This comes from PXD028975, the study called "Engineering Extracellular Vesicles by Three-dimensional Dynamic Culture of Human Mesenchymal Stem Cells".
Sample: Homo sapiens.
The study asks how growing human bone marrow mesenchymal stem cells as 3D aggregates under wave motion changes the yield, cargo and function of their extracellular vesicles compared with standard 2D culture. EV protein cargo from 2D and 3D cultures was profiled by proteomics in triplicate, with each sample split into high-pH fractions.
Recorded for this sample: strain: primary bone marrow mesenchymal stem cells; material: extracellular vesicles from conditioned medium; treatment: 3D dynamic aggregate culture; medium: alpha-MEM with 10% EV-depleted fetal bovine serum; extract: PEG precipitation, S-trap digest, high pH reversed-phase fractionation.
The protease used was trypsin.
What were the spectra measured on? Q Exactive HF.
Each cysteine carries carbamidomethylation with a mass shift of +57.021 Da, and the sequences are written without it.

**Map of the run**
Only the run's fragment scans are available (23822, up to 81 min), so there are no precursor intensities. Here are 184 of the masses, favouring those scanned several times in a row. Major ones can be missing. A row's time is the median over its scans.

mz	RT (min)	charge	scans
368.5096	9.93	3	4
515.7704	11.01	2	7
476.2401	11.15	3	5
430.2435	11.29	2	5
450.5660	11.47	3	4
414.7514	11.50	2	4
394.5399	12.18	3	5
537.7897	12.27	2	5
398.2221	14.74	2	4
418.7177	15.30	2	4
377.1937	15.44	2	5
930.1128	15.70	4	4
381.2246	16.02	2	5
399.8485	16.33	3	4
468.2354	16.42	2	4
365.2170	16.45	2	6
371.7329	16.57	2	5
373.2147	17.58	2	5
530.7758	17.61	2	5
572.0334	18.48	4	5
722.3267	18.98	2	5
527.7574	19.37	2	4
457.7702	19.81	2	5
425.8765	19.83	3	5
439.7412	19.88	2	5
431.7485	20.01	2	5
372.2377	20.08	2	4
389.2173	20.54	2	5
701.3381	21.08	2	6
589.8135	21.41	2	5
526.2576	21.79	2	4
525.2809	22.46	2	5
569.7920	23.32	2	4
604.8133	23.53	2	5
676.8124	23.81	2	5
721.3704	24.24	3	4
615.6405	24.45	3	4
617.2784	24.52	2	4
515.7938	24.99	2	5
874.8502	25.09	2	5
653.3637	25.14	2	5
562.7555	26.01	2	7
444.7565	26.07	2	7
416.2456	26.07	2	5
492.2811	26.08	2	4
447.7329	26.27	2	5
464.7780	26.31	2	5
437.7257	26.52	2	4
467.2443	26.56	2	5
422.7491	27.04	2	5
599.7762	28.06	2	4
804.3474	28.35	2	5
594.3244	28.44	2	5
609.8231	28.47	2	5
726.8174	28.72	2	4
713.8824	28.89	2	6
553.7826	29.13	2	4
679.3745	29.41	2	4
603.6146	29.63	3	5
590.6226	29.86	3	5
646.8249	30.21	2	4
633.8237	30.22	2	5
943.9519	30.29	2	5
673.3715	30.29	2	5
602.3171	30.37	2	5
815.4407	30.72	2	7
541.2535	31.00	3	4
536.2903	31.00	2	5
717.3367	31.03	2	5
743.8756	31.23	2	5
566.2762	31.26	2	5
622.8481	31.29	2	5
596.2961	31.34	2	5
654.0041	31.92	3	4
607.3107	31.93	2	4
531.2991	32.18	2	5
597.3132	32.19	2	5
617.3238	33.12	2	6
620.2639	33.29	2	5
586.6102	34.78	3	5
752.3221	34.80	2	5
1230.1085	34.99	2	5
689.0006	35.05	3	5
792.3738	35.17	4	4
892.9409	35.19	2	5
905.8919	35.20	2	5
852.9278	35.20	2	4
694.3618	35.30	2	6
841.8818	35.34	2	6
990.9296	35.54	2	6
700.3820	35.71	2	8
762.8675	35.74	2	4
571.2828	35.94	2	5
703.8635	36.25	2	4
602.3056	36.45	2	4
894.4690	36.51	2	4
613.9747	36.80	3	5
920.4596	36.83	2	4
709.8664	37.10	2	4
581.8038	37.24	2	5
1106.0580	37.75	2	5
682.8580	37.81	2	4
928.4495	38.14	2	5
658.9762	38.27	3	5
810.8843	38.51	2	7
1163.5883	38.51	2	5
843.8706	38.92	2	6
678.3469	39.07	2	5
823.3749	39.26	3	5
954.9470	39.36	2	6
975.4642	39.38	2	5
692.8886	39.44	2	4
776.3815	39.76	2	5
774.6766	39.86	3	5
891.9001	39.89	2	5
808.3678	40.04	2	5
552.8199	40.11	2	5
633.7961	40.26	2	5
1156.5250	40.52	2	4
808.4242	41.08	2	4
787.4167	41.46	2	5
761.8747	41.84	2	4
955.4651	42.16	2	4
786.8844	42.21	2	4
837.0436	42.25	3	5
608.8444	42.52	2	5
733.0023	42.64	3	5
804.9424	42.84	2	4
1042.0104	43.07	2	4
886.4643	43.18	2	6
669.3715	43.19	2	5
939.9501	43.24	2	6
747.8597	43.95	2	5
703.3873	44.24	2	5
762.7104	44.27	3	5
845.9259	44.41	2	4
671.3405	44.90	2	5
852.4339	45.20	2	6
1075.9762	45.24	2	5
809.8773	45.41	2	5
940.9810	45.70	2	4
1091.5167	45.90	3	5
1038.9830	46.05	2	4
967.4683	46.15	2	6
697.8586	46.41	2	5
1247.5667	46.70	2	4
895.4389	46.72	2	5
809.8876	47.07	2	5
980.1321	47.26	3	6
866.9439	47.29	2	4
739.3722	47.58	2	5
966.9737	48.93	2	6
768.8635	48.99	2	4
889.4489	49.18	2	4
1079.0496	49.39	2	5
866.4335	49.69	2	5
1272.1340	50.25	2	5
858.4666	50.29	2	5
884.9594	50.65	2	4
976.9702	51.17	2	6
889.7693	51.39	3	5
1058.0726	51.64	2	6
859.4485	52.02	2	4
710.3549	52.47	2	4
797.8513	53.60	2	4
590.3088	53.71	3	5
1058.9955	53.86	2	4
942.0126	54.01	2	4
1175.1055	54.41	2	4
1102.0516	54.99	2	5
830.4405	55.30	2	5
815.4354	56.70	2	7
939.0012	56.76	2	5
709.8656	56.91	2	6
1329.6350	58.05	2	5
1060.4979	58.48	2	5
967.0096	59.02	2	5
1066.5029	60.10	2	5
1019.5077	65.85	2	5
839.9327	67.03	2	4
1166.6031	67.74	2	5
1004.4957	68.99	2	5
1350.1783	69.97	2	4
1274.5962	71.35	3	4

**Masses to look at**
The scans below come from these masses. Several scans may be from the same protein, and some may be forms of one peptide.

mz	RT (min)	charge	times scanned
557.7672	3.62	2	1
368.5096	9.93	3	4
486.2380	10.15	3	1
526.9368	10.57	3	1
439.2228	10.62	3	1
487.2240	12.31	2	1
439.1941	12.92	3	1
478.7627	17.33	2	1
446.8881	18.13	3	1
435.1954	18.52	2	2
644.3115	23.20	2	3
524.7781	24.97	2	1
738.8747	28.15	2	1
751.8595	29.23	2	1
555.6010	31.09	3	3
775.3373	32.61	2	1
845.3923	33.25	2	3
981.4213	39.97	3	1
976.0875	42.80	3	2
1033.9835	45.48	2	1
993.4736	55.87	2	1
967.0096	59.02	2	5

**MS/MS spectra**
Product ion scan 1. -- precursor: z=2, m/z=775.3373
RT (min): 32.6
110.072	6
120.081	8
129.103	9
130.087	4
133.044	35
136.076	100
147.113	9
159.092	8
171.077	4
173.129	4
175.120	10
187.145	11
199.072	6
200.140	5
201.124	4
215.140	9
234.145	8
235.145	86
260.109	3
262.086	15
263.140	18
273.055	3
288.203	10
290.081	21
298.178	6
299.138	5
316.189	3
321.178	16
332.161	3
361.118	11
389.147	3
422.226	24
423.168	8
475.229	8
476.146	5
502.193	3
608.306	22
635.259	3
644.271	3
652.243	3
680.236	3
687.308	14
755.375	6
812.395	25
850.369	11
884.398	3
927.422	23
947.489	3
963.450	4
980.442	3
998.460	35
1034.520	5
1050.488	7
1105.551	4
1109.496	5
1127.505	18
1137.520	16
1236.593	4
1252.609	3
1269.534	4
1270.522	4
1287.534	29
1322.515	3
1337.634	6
Peak identities:
120.081 imm. F
129.103 y1-H2O
130.087 y1-NH3
133.044 imm. C(cam)
136.076 imm. Y
147.113 y1
159.092 imm. W
234.145 y2
235.145 a2
260.109 int. VC
262.086 int. CE-CO
263.140 b2
290.081 int. CE
321.178 y3
361.118 int. CEA
422.226 y4
423.168 b3
476.146 int. CEAD
608.306 y5
644.271 y11^2+
755.375 y6
812.395 y7
927.422 y8
980.442 y9-H2O
998.460 y9
1109.496 y10-H2O
1127.505 y10
1269.534 y11-H2O
1287.534 y11
Peptide candidates:
#1 YVCEADGFWTSSK	99%

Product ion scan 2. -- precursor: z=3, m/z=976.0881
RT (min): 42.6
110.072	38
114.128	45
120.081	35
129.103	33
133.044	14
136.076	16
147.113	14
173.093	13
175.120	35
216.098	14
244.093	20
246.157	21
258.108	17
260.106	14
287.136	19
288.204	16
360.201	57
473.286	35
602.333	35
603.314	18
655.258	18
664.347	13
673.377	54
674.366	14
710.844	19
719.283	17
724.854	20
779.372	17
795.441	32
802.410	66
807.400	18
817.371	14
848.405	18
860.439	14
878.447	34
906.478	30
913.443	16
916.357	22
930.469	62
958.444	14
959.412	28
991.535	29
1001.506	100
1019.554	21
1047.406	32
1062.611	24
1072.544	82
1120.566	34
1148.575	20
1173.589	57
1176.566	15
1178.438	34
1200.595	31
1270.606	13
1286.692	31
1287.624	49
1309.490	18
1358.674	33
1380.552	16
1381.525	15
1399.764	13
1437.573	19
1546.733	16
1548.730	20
Peak identities:
120.081 b2-H2O^2+
175.120 y1
216.098 int. SQ
244.093 int. QD
246.157 y2
258.108 int. QE
260.106 int. MAG
287.136 int. ASQ
360.201 y3
473.286 y4
602.333 y5
655.258 b11^2+
719.283 b13^2+
802.410 y7
913.443 y8-NH3
916.357 b8
930.469 y8
1001.506 y9
1047.406 b9
1072.544 y10
1178.438 b10
1200.595 y11
1270.606 y12-NH3
1287.624 y12
1309.490 b11
1358.674 y13
1546.733 y15
Peptide candidates:
#1 KQDDADQDMMMAGMASQAAQEAEINAR	99%

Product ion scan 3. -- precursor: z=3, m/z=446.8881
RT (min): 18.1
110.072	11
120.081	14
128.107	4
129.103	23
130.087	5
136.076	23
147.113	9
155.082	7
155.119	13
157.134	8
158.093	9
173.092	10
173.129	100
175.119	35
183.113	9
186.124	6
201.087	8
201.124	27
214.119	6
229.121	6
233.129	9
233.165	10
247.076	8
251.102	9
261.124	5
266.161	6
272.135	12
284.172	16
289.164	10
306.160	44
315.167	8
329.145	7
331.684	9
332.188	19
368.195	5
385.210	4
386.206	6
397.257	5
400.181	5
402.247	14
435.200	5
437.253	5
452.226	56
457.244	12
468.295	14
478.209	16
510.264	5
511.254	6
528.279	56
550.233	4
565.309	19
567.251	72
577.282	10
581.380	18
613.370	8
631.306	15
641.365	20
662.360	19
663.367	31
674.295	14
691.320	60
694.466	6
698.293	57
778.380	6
Peak identities:
136.076 imm. Y
158.093 y1-NH3
175.119 y1
229.121 b4^2+
272.135 y2-NH3
289.164 y2
329.145 int. QEA
368.195 b3-H2O
385.210 int. EAAI
386.206 b3
400.181 int. QEAA
435.200 y3-NH3
452.226 y3
457.244 b4
510.264 b5-H2O
511.254 b5-NH3
528.279 b5
550.233 y4-NH3
567.251 y4
613.370 a6
641.365 b6
698.293 y5
Peptide candidates:
#1 KQEAAIMDYNR	99%

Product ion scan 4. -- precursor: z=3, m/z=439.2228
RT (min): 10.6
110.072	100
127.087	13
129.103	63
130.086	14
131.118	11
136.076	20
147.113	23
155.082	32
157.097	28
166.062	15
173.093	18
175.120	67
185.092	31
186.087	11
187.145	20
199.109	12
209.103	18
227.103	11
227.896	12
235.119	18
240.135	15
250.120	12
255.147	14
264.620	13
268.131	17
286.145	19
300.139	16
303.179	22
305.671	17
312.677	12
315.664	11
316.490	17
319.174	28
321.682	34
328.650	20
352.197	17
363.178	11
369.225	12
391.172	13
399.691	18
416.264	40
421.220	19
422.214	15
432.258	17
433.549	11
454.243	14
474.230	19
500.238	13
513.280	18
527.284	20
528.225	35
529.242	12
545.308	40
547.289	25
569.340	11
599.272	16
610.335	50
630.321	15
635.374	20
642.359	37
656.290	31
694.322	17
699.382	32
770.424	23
Peak identities:
110.072 imm. H
127.087 int. GP-CO
155.082 int. GP
173.093 a2
175.120 y1
199.109 int. PE-CO
209.103 int. AH
227.103 int. PE
264.620 b5-H2O^2+
300.139 b6-H2O^2+
303.179 y2
312.677 y5-H2O^2+
321.682 y5^2+
328.650 b7-H2O^2+
363.178 int. HAGP
391.172 b4-H2O
416.264 y3
433.549 precursor-NH3^3+
454.243 y8^2+
545.308 y4
599.272 b6-H2O
642.359 y5
656.290 b7-H2O
699.382 y6
770.424 y7
Peptide candidates:
#1 EAAHHAGPELQR	99%

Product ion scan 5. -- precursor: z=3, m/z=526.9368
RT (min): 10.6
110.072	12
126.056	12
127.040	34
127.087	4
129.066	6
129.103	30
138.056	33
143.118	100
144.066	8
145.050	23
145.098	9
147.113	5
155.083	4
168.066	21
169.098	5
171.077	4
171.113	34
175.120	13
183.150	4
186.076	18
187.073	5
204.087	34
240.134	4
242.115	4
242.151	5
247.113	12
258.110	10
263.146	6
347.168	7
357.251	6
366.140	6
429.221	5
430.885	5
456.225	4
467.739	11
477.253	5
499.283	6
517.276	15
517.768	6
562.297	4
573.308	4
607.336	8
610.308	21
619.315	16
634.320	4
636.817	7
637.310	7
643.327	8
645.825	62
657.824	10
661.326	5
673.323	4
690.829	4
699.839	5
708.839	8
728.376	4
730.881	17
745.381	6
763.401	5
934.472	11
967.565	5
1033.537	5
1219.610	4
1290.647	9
Peak identities:
110.072 imm. H
127.087 a2
155.083 b2
175.120 y1
467.739 b9^2+
636.817 b12-H2O^2+
637.310 b12-NH3^2+
645.825 b12^2+
745.381 b7-H2O
763.401 b7
934.472 b9
1290.647 b12
Peptide candidates:
#1 GPLPNHFNGRAEGGR	85%

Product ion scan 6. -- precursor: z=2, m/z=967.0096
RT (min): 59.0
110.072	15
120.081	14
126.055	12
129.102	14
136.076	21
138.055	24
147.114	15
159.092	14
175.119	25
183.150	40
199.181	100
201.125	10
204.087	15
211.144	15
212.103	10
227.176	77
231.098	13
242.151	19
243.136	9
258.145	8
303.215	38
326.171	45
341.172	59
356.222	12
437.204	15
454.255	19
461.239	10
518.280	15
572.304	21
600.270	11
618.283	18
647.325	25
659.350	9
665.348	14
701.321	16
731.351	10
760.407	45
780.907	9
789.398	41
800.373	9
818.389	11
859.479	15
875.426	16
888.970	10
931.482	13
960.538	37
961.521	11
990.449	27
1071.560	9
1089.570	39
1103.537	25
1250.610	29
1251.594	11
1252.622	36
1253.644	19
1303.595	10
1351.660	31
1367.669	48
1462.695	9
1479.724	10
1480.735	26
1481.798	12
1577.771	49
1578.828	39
Peak identities:
129.102 y1-H2O
136.076 imm. Y
147.114 y1
183.150 int. PL-CO
199.181 a2
201.125 int. TV
211.144 int. PL
227.176 b2
231.098 int. ET
243.136 int. LE
258.145 y2-H2O
326.171 int. PLD
356.222 b3
518.280 y4
647.325 y5
760.407 y6
789.398 y13^2+
859.479 y7
960.538 y8
1071.560 y9-H2O
1089.570 y9
1252.622 y10
1367.669 y11
1480.735 y12
1577.771 y13
Peptide candidates:
#1 LLEPLDYETVIEELEK	99%

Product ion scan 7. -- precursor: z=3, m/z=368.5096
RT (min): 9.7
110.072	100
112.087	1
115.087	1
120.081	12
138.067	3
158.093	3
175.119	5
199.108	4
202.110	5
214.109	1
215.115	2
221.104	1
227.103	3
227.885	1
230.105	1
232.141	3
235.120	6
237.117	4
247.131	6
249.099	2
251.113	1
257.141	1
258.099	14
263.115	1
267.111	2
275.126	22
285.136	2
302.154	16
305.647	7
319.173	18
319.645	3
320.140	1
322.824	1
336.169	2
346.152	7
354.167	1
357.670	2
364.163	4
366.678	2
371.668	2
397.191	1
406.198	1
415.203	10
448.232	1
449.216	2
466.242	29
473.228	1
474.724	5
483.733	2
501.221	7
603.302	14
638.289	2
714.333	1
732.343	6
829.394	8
Peak identities:
110.072 imm. H
112.087 imm. R-NH3
120.081 imm. F
138.067 b2^2+
158.093 y1-NH3
175.119 y1
199.108 int. PE-CO
215.115 y2-NH3
227.103 int. PE
232.141 y2
235.120 int. HP
247.131 a2
249.099 int. EH-H2O
251.113 b4^2+
257.141 int. HF-CO
267.111 int. EH
275.126 b2
285.136 int. HF
302.154 y5^2+
319.173 y3
319.645 b5^2+
322.824 y8^3+
346.152 int. HPE-H2O
354.167 b3-H2O
357.670 y6-H2O^2+
364.163 int. HPE
366.678 y6^2+
406.198 y7-H2O^2+
415.203 y7^2+
448.232 y4-H2O
449.216 y4-NH3
466.242 y4
473.228 a4
474.724 y8-H2O^2+
483.733 y8^2+
501.221 b4
603.302 y5
638.289 b5
714.333 y6-H2O
732.343 y6
829.394 y7
Peptide candidates:
#1 HHPEHFSGR	90%

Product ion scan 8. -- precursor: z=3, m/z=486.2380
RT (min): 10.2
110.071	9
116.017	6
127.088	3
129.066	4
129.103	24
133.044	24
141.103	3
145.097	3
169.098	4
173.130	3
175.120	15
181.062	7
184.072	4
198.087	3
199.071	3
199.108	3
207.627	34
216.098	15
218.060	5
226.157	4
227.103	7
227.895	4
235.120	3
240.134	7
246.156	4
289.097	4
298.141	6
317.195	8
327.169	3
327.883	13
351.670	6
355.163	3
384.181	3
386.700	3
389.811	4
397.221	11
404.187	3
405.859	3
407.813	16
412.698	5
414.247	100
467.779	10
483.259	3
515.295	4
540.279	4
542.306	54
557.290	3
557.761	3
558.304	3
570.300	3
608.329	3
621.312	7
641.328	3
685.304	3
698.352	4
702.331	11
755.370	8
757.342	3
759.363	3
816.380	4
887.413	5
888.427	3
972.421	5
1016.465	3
Peak identities:
129.066 int. AG
133.044 imm. C(cam)
141.103 int. AP-CO
169.098 int. AP
175.120 y1
198.087 b2-H2O
199.071 b2-NH3
199.108 int. PE-CO
207.627 y4^2+
216.098 b2
218.060 int. GC
226.157 int. KP
227.103 int. PE
240.134 int. APA
246.156 y2
289.097 int. CGA
298.141 int. PEA
317.195 y3
327.169 b3-NH3
351.670 y7^2+
355.163 int. PEAG
397.221 y4-NH3
414.247 y4
483.259 int. QKPE
542.306 y6
621.312 y13^2+
641.328 b6
685.304 y7-NH3
698.352 b7
702.331 y7
755.370 b8
759.363 y8
816.380 y9
887.413 y10
972.421 b10
1016.465 y11
Peptide candidates:
#1 SQKPEAGGCGAPAAR	99%

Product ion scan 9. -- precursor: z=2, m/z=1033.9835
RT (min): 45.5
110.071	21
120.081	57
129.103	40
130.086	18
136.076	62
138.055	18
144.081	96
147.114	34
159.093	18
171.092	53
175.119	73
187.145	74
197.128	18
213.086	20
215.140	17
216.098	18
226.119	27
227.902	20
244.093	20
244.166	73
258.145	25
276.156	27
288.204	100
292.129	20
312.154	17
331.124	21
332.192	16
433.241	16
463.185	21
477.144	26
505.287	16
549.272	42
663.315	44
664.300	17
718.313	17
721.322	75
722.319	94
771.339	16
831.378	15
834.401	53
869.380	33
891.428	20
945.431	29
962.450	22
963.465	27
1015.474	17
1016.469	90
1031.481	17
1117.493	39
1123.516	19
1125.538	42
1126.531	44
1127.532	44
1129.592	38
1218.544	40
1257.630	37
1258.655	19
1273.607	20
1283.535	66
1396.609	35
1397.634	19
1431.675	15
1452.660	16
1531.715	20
Peak identities:
175.119 y1
288.204 y2
891.428 y7
1123.516 y9
1283.535 y10
Peptide candidates:
#1 VSELNQLCTMEEVDMIR	90%

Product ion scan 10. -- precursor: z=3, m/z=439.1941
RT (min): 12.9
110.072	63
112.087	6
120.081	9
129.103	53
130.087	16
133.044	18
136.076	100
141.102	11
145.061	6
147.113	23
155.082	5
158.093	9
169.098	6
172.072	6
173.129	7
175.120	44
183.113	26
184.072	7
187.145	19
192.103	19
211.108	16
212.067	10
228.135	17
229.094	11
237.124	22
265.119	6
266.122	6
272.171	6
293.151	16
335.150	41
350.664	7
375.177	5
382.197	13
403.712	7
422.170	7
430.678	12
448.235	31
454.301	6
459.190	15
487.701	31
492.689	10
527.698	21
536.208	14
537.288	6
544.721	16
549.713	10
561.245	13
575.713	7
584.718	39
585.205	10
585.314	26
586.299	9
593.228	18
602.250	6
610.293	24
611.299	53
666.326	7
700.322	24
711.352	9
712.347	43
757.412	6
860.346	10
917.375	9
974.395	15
Peak identities:
110.072 imm. H
112.087 imm. R-NH3
133.044 imm. C(cam)
158.093 y1-NH3
175.120 y1
211.108 b2-NH3
228.135 b2
229.094 int. NGG
293.151 y4^2+
335.150 y2
350.664 y5^2+
422.170 y6-NH3^2+
430.678 y6^2+
448.235 y3
459.190 y7^2+
487.701 y8^2+
536.208 y9-NH3^2+
544.721 y9^2+
593.228 y10-NH3^2+
700.322 y5
860.346 y6
917.375 y7
974.395 y8
Peptide candidates:
#1 LNNGGCDHICR	99%

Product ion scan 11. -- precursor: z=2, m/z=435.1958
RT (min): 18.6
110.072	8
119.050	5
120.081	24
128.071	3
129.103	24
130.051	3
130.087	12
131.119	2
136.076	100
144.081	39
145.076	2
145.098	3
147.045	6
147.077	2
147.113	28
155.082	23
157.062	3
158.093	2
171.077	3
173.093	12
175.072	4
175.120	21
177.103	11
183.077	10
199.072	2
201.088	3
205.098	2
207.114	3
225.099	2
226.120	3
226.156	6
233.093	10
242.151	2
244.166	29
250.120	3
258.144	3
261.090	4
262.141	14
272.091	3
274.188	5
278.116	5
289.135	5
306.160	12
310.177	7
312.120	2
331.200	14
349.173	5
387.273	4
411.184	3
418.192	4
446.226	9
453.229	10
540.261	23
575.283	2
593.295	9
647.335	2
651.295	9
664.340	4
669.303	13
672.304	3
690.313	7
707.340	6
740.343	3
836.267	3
Peak identities:
120.081 imm. F
158.093 y1-NH3
173.093 a2
175.120 y1
183.077 b2-H2O
201.088 b2
289.135 y2-NH3
306.160 y2
312.120 b3-H2O
453.229 y3
540.261 y4
651.295 y5-H2O
669.303 y5
740.343 y6
Peptide candidates:
#1 EAESFMR	99%

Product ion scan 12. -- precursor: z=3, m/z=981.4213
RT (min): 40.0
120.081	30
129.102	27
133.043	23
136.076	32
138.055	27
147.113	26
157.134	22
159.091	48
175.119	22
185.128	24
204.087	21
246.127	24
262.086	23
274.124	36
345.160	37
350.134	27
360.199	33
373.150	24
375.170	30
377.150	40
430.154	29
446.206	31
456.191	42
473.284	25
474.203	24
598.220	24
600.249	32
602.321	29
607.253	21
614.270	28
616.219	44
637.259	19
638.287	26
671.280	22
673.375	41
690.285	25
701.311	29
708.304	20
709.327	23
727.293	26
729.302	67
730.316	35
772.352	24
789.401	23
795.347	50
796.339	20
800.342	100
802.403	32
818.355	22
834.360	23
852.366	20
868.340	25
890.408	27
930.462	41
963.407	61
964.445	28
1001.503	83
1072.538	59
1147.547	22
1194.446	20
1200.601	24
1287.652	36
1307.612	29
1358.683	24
Peak identities:
120.081 b2-H2O^2+
175.119 y1
360.199 y3
430.154 int. QDDA
473.284 y4
602.321 y5
673.375 y6
802.403 y7
930.462 y8
1001.503 y9
1072.538 y10
1194.446 b10
1200.601 y11
1287.652 y12
1358.683 y13
Peptide candidates:
#1 KQDDADQDMM(ox)MAGMASQAAQEAEINAR	45%
#2 KQDDADQDM(ox)MMAGMASQAAQEAEINAR	45%
Same sequence; the site is what is uncertain.

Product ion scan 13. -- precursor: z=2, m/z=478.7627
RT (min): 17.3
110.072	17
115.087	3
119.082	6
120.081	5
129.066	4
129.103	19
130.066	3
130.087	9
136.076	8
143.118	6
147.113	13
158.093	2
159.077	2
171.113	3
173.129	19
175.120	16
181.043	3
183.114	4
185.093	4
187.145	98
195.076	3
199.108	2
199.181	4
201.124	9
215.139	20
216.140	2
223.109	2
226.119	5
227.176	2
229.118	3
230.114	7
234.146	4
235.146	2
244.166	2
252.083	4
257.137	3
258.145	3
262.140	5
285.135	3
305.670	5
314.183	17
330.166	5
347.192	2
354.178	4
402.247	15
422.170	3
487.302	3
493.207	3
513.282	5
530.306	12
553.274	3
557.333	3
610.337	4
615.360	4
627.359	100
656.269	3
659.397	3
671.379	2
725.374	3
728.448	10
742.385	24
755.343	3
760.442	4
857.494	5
Peak identities: nothing assigned
Peptide candidates: not identified

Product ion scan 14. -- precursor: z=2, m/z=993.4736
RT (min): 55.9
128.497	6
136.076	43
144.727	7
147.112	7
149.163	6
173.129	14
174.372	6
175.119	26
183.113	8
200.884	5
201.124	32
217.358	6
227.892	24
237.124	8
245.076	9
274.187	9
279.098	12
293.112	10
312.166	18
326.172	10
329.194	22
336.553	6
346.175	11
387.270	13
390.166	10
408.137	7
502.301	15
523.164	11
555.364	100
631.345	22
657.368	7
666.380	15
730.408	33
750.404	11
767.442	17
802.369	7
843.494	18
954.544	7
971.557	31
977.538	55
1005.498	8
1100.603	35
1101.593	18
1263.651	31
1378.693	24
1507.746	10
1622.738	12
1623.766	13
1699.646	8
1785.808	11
Peak identities:
136.076 imm. Y
173.129 a2
175.119 y1
183.113 b2-H2O
201.124 b2
245.076 int. DE
274.187 y2
279.098 int. YD
293.112 int. YE
346.175 b3-H2O
387.270 y3
502.301 y4
523.164 int. YDED
631.345 y5
730.408 y6
843.494 y7
954.544 y8-NH3
971.557 y8
1100.603 y9
1263.651 y10
1378.693 y11
1507.746 y12
1622.738 y13
1785.808 y14
Peptide candidates:
#1 VTYDEDYEQLVEDIVR	99%

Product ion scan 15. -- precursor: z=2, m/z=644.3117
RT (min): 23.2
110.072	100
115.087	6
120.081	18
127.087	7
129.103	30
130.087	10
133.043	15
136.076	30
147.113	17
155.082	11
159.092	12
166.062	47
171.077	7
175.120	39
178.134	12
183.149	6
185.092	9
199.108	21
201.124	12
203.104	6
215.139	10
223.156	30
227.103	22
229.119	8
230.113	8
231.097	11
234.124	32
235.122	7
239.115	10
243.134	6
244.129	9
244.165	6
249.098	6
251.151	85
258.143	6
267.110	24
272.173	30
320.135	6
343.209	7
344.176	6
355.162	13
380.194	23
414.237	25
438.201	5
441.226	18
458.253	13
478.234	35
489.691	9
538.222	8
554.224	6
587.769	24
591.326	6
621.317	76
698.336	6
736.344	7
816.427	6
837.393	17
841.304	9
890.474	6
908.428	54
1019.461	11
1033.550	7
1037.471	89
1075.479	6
Peak identities:
110.072 imm. H
136.076 imm. Y
159.092 imm. W
175.120 y1
223.156 a2
239.115 int. HE-CO
249.098 int. HE-H2O
251.151 b2
267.110 int. HE
344.176 y2-NH3
380.194 b3
441.226 y3-NH3
458.253 y3
587.769 y9^2+
621.317 y4
736.344 y5
837.393 y6
908.428 y7
1019.461 y8-H2O
1037.471 y8
Peptide candidates:
#1 LHEATDYPWR	99%

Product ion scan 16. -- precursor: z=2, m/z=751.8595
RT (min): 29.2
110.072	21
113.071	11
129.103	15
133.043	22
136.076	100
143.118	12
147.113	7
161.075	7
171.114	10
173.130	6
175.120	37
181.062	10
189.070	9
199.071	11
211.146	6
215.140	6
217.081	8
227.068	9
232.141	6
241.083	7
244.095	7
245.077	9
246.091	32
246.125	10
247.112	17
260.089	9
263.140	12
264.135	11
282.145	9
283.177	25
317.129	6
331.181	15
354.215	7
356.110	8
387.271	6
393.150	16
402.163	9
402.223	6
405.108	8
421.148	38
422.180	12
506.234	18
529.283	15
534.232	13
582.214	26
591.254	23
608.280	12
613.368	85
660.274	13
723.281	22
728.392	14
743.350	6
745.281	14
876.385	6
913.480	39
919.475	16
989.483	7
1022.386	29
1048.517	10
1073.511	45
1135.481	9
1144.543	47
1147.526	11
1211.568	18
Peak identities:
133.043 imm. C(cam)
161.075 a2
175.120 y1
189.070 b2
246.091 b3
387.271 y3
613.368 y5
728.392 y6
743.350 precursor-NH3^2+
913.480 y8
1073.511 y9
1144.543 y10
Peptide candidates:
#1 GMGLACGQDPELVR	99%

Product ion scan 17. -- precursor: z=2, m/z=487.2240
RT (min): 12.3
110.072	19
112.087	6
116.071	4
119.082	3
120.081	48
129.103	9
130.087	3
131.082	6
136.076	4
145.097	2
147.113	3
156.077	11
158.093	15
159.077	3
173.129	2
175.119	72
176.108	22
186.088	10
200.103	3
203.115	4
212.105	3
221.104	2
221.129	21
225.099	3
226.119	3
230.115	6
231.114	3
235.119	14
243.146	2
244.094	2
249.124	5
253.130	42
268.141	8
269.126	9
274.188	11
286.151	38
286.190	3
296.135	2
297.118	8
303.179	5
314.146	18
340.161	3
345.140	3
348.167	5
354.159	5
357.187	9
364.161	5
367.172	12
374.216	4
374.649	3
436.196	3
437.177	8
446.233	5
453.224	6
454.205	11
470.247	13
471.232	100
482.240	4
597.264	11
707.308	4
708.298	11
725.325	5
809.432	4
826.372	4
Peak identities:
110.072 imm. H
120.081 imm. F
156.077 y1
221.129 a2
231.114 b2-H2O
235.119 y2-H2O
249.124 b2
253.130 y2
345.140 int. TQD
354.159 y6-H2O^2+
364.161 y3-NH3
482.240 y4
597.264 y5
707.308 y6-H2O
708.298 y6-NH3
725.325 y6
826.372 y7
Peptide candidates:
#1 FTQDTQPH	99%

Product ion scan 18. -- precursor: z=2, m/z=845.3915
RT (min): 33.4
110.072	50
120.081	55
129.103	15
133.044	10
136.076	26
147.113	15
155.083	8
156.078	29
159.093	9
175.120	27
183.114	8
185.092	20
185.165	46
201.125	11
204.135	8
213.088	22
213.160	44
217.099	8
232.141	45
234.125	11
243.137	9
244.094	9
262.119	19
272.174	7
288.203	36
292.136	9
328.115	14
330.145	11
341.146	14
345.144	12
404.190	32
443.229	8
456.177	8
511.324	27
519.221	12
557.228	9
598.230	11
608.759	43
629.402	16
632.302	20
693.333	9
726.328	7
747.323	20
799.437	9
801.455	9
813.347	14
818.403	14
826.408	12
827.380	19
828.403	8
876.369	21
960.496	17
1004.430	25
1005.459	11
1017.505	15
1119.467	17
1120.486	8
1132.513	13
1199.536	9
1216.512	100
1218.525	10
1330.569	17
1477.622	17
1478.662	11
Peak identities:
120.081 imm. F
175.120 y1
185.092 int. PD-CO
185.165 a2
213.088 int. PD
213.160 b2
232.141 y2
234.125 int. FN-CO
244.094 int. DQ
262.119 int. FN
330.145 y3-NH3
341.146 int. PDQ
404.190 y4
519.221 y5
608.759 y11^2+
632.302 y6
747.323 y7
876.369 y8
1004.430 y9
1119.467 y10
1216.512 y11
1477.622 y13
Peptide candidates:
#1 LVFNPDQEDLDGDGR	99%

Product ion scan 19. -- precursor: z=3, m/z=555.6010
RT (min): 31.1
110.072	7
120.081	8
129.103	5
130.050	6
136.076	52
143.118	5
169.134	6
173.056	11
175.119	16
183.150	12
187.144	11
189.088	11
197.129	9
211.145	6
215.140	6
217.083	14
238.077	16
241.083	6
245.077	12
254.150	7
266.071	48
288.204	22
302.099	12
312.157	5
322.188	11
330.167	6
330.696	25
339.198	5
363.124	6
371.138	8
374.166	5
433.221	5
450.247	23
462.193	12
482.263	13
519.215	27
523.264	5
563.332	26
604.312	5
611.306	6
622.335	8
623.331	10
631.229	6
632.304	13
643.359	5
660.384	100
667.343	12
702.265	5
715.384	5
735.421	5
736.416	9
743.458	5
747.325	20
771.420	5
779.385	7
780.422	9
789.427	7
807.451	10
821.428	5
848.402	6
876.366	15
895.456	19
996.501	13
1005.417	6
Peak identities:
120.081 imm. F
175.119 y1
288.204 y2
322.188 y6-NH3^2+
330.696 y6^2+
374.166 b6^2+
643.359 y6-NH3
660.384 y6
747.325 b6
771.420 y7-H2O
789.427 y7
876.366 b7
1005.417 b8
Peptide candidates:
#1 QFKCS(-h2o)NEEVAAMIR	20%
#2 QFKCSNE(-h2o)EVAAMIR	10%
Same sequence; the site is what is uncertain.

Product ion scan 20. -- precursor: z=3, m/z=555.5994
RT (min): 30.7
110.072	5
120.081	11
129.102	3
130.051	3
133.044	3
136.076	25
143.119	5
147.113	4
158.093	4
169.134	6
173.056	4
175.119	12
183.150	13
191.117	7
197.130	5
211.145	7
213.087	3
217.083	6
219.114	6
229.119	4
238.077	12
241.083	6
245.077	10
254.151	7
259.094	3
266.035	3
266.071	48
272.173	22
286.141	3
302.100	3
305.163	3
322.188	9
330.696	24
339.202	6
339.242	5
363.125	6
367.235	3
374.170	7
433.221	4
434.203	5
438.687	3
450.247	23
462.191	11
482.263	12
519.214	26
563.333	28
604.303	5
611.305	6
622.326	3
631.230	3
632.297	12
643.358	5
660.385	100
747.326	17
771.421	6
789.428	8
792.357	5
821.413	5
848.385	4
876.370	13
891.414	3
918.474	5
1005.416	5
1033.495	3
Peak identities: nothing assigned
Peptide candidates: unassigned

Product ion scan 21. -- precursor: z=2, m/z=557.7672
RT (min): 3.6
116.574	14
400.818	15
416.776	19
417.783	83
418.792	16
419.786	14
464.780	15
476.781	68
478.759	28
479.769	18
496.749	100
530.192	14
Peak identities:
530.192 b5
Peptide candidates:
#1 DPEMGGKPQR	25%

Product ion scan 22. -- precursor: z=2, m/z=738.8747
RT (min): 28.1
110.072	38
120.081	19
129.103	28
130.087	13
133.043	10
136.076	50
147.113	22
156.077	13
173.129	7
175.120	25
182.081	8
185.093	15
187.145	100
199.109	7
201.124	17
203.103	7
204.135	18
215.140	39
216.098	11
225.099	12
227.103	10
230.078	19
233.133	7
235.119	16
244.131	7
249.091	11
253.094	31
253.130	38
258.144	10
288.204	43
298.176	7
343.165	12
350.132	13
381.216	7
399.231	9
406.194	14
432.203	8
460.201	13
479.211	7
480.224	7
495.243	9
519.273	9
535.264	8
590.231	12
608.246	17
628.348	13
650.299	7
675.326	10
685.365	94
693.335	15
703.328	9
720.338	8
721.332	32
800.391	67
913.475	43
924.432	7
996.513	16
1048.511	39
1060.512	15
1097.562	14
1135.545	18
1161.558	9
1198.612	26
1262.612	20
Peak identities:
175.120 y1
187.145 a2
215.140 b2
288.204 y2
298.176 b3-H2O
628.348 y5
685.365 y6
800.391 y7
913.475 y8
996.513 y9-CH4SO
1060.512 y9
1097.562 y10-CH4SO
1161.558 y10
1198.612 y11-CH4SO
1262.612 y11
Peptide candidates:
#1 TITTM(ox)IDGPQDLR	99%

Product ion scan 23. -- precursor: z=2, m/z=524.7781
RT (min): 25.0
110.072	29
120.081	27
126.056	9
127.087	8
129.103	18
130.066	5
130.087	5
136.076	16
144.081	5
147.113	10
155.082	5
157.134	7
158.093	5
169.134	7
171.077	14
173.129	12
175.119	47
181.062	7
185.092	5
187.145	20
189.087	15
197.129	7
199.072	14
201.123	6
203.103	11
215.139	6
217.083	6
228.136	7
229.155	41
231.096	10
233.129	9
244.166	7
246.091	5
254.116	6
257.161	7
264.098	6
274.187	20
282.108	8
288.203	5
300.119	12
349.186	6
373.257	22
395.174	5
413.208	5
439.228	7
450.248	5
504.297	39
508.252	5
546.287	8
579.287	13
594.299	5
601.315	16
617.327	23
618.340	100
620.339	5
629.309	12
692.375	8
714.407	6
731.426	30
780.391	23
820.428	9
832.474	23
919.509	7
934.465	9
Peak identities:
158.093 y1-NH3
175.119 y1
187.145 int. TL-CO
189.087 a2
197.129 int. TL-H2O
199.072 b2-H2O
215.139 int. TL
217.083 b2
228.136 int. LN
246.091 int. NM
257.161 y2-NH3
274.187 y2
300.119 b3-H2O
373.257 y3
413.208 b4-H2O
504.297 y4
601.315 y5-NH3
618.340 y5
731.426 y6
832.474 y7
919.509 y8
Peptide candidates:
#1 ESTLNMVVR	99%

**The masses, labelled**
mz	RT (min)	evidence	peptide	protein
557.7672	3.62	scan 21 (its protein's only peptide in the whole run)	DPEMGGKPQR (only a guess)	CD247, if the peptide is right (rests on one peptide)
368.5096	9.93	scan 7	HHPEHFSGR	FN1
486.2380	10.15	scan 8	SQKPEAGGCGAPAAR	TBC1D4
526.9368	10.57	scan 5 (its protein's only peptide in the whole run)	GPLPNHFNGRAEGGR	CRYBG1 (rests on one peptide)
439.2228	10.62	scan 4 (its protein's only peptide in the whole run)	EAAHHAGPELQR	SLC4A7 (rests on one peptide)
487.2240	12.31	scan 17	FTQDTQPH	DYNC1H1
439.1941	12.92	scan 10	LNNGGCDHICR	SCUBE3
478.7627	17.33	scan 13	unlabelled	-
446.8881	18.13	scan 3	KQEAAIMDYNR	LAMC1
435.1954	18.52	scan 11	EAESFMR	MASP2
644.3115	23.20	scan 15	LHEATDYPWR	LAMC1
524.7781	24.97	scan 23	ESTLNMVVR	HTRA1
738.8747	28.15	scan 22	TITTM(ox)IDGPQDLR	TNXB
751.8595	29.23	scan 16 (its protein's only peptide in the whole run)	GMGLACGQDPELVR	DPYD (rests on one peptide)
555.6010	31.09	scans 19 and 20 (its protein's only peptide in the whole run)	QFKCS(-h2o)NEEVAAMIR (only a guess)	INF2, if the peptide is right (rests on one peptide)
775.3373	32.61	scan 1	YVCEADGFWTSSK	MASP2
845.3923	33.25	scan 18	LVFNPDQEDLDGDGR	THBS2
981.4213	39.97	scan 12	KQDDADQDMM(ox)MAGMASQAAQEAEINAR (site uncertain)	LAMC1
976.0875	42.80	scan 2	KQDDADQDMMMAGMASQAAQEAEINAR	LAMC1
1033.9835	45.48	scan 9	VSELNQLCTMEEVDMIR	DOCK10
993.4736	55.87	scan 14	VTYDEDYEQLVEDIVR	SCUBE3
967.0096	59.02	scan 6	LLEPLDYETVIEELEK	DOCK10

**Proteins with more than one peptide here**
- Scans 1 and 11: 2 peptides of Mannan-binding lectin serine protease 2 (MASP2, O00187). These scans cover residues 410-422 and 557-563 of its 686 residues.
- Scans 2, 3, 12 and 15: 3 peptides of Laminin subunit gamma-1 (LAMC1, P11047). These scans cover residues 627-636, 1478-1504 and 1567-1577 of its 1609 residues.
- Scans 6 and 9: 2 peptides of Dedicator of cytokinesis protein 10 (DOCK10, Q96BY6). These scans cover residues 47-62 and 2040-2056 of its 2186 residues.
- Scans 10 and 14: 2 peptides of Signal peptide, CUB and EGF-like domain-containing protein 3 (SCUBE3, Q8IX30). These scans cover residues 283-293 and 914-929 of its 993 residues.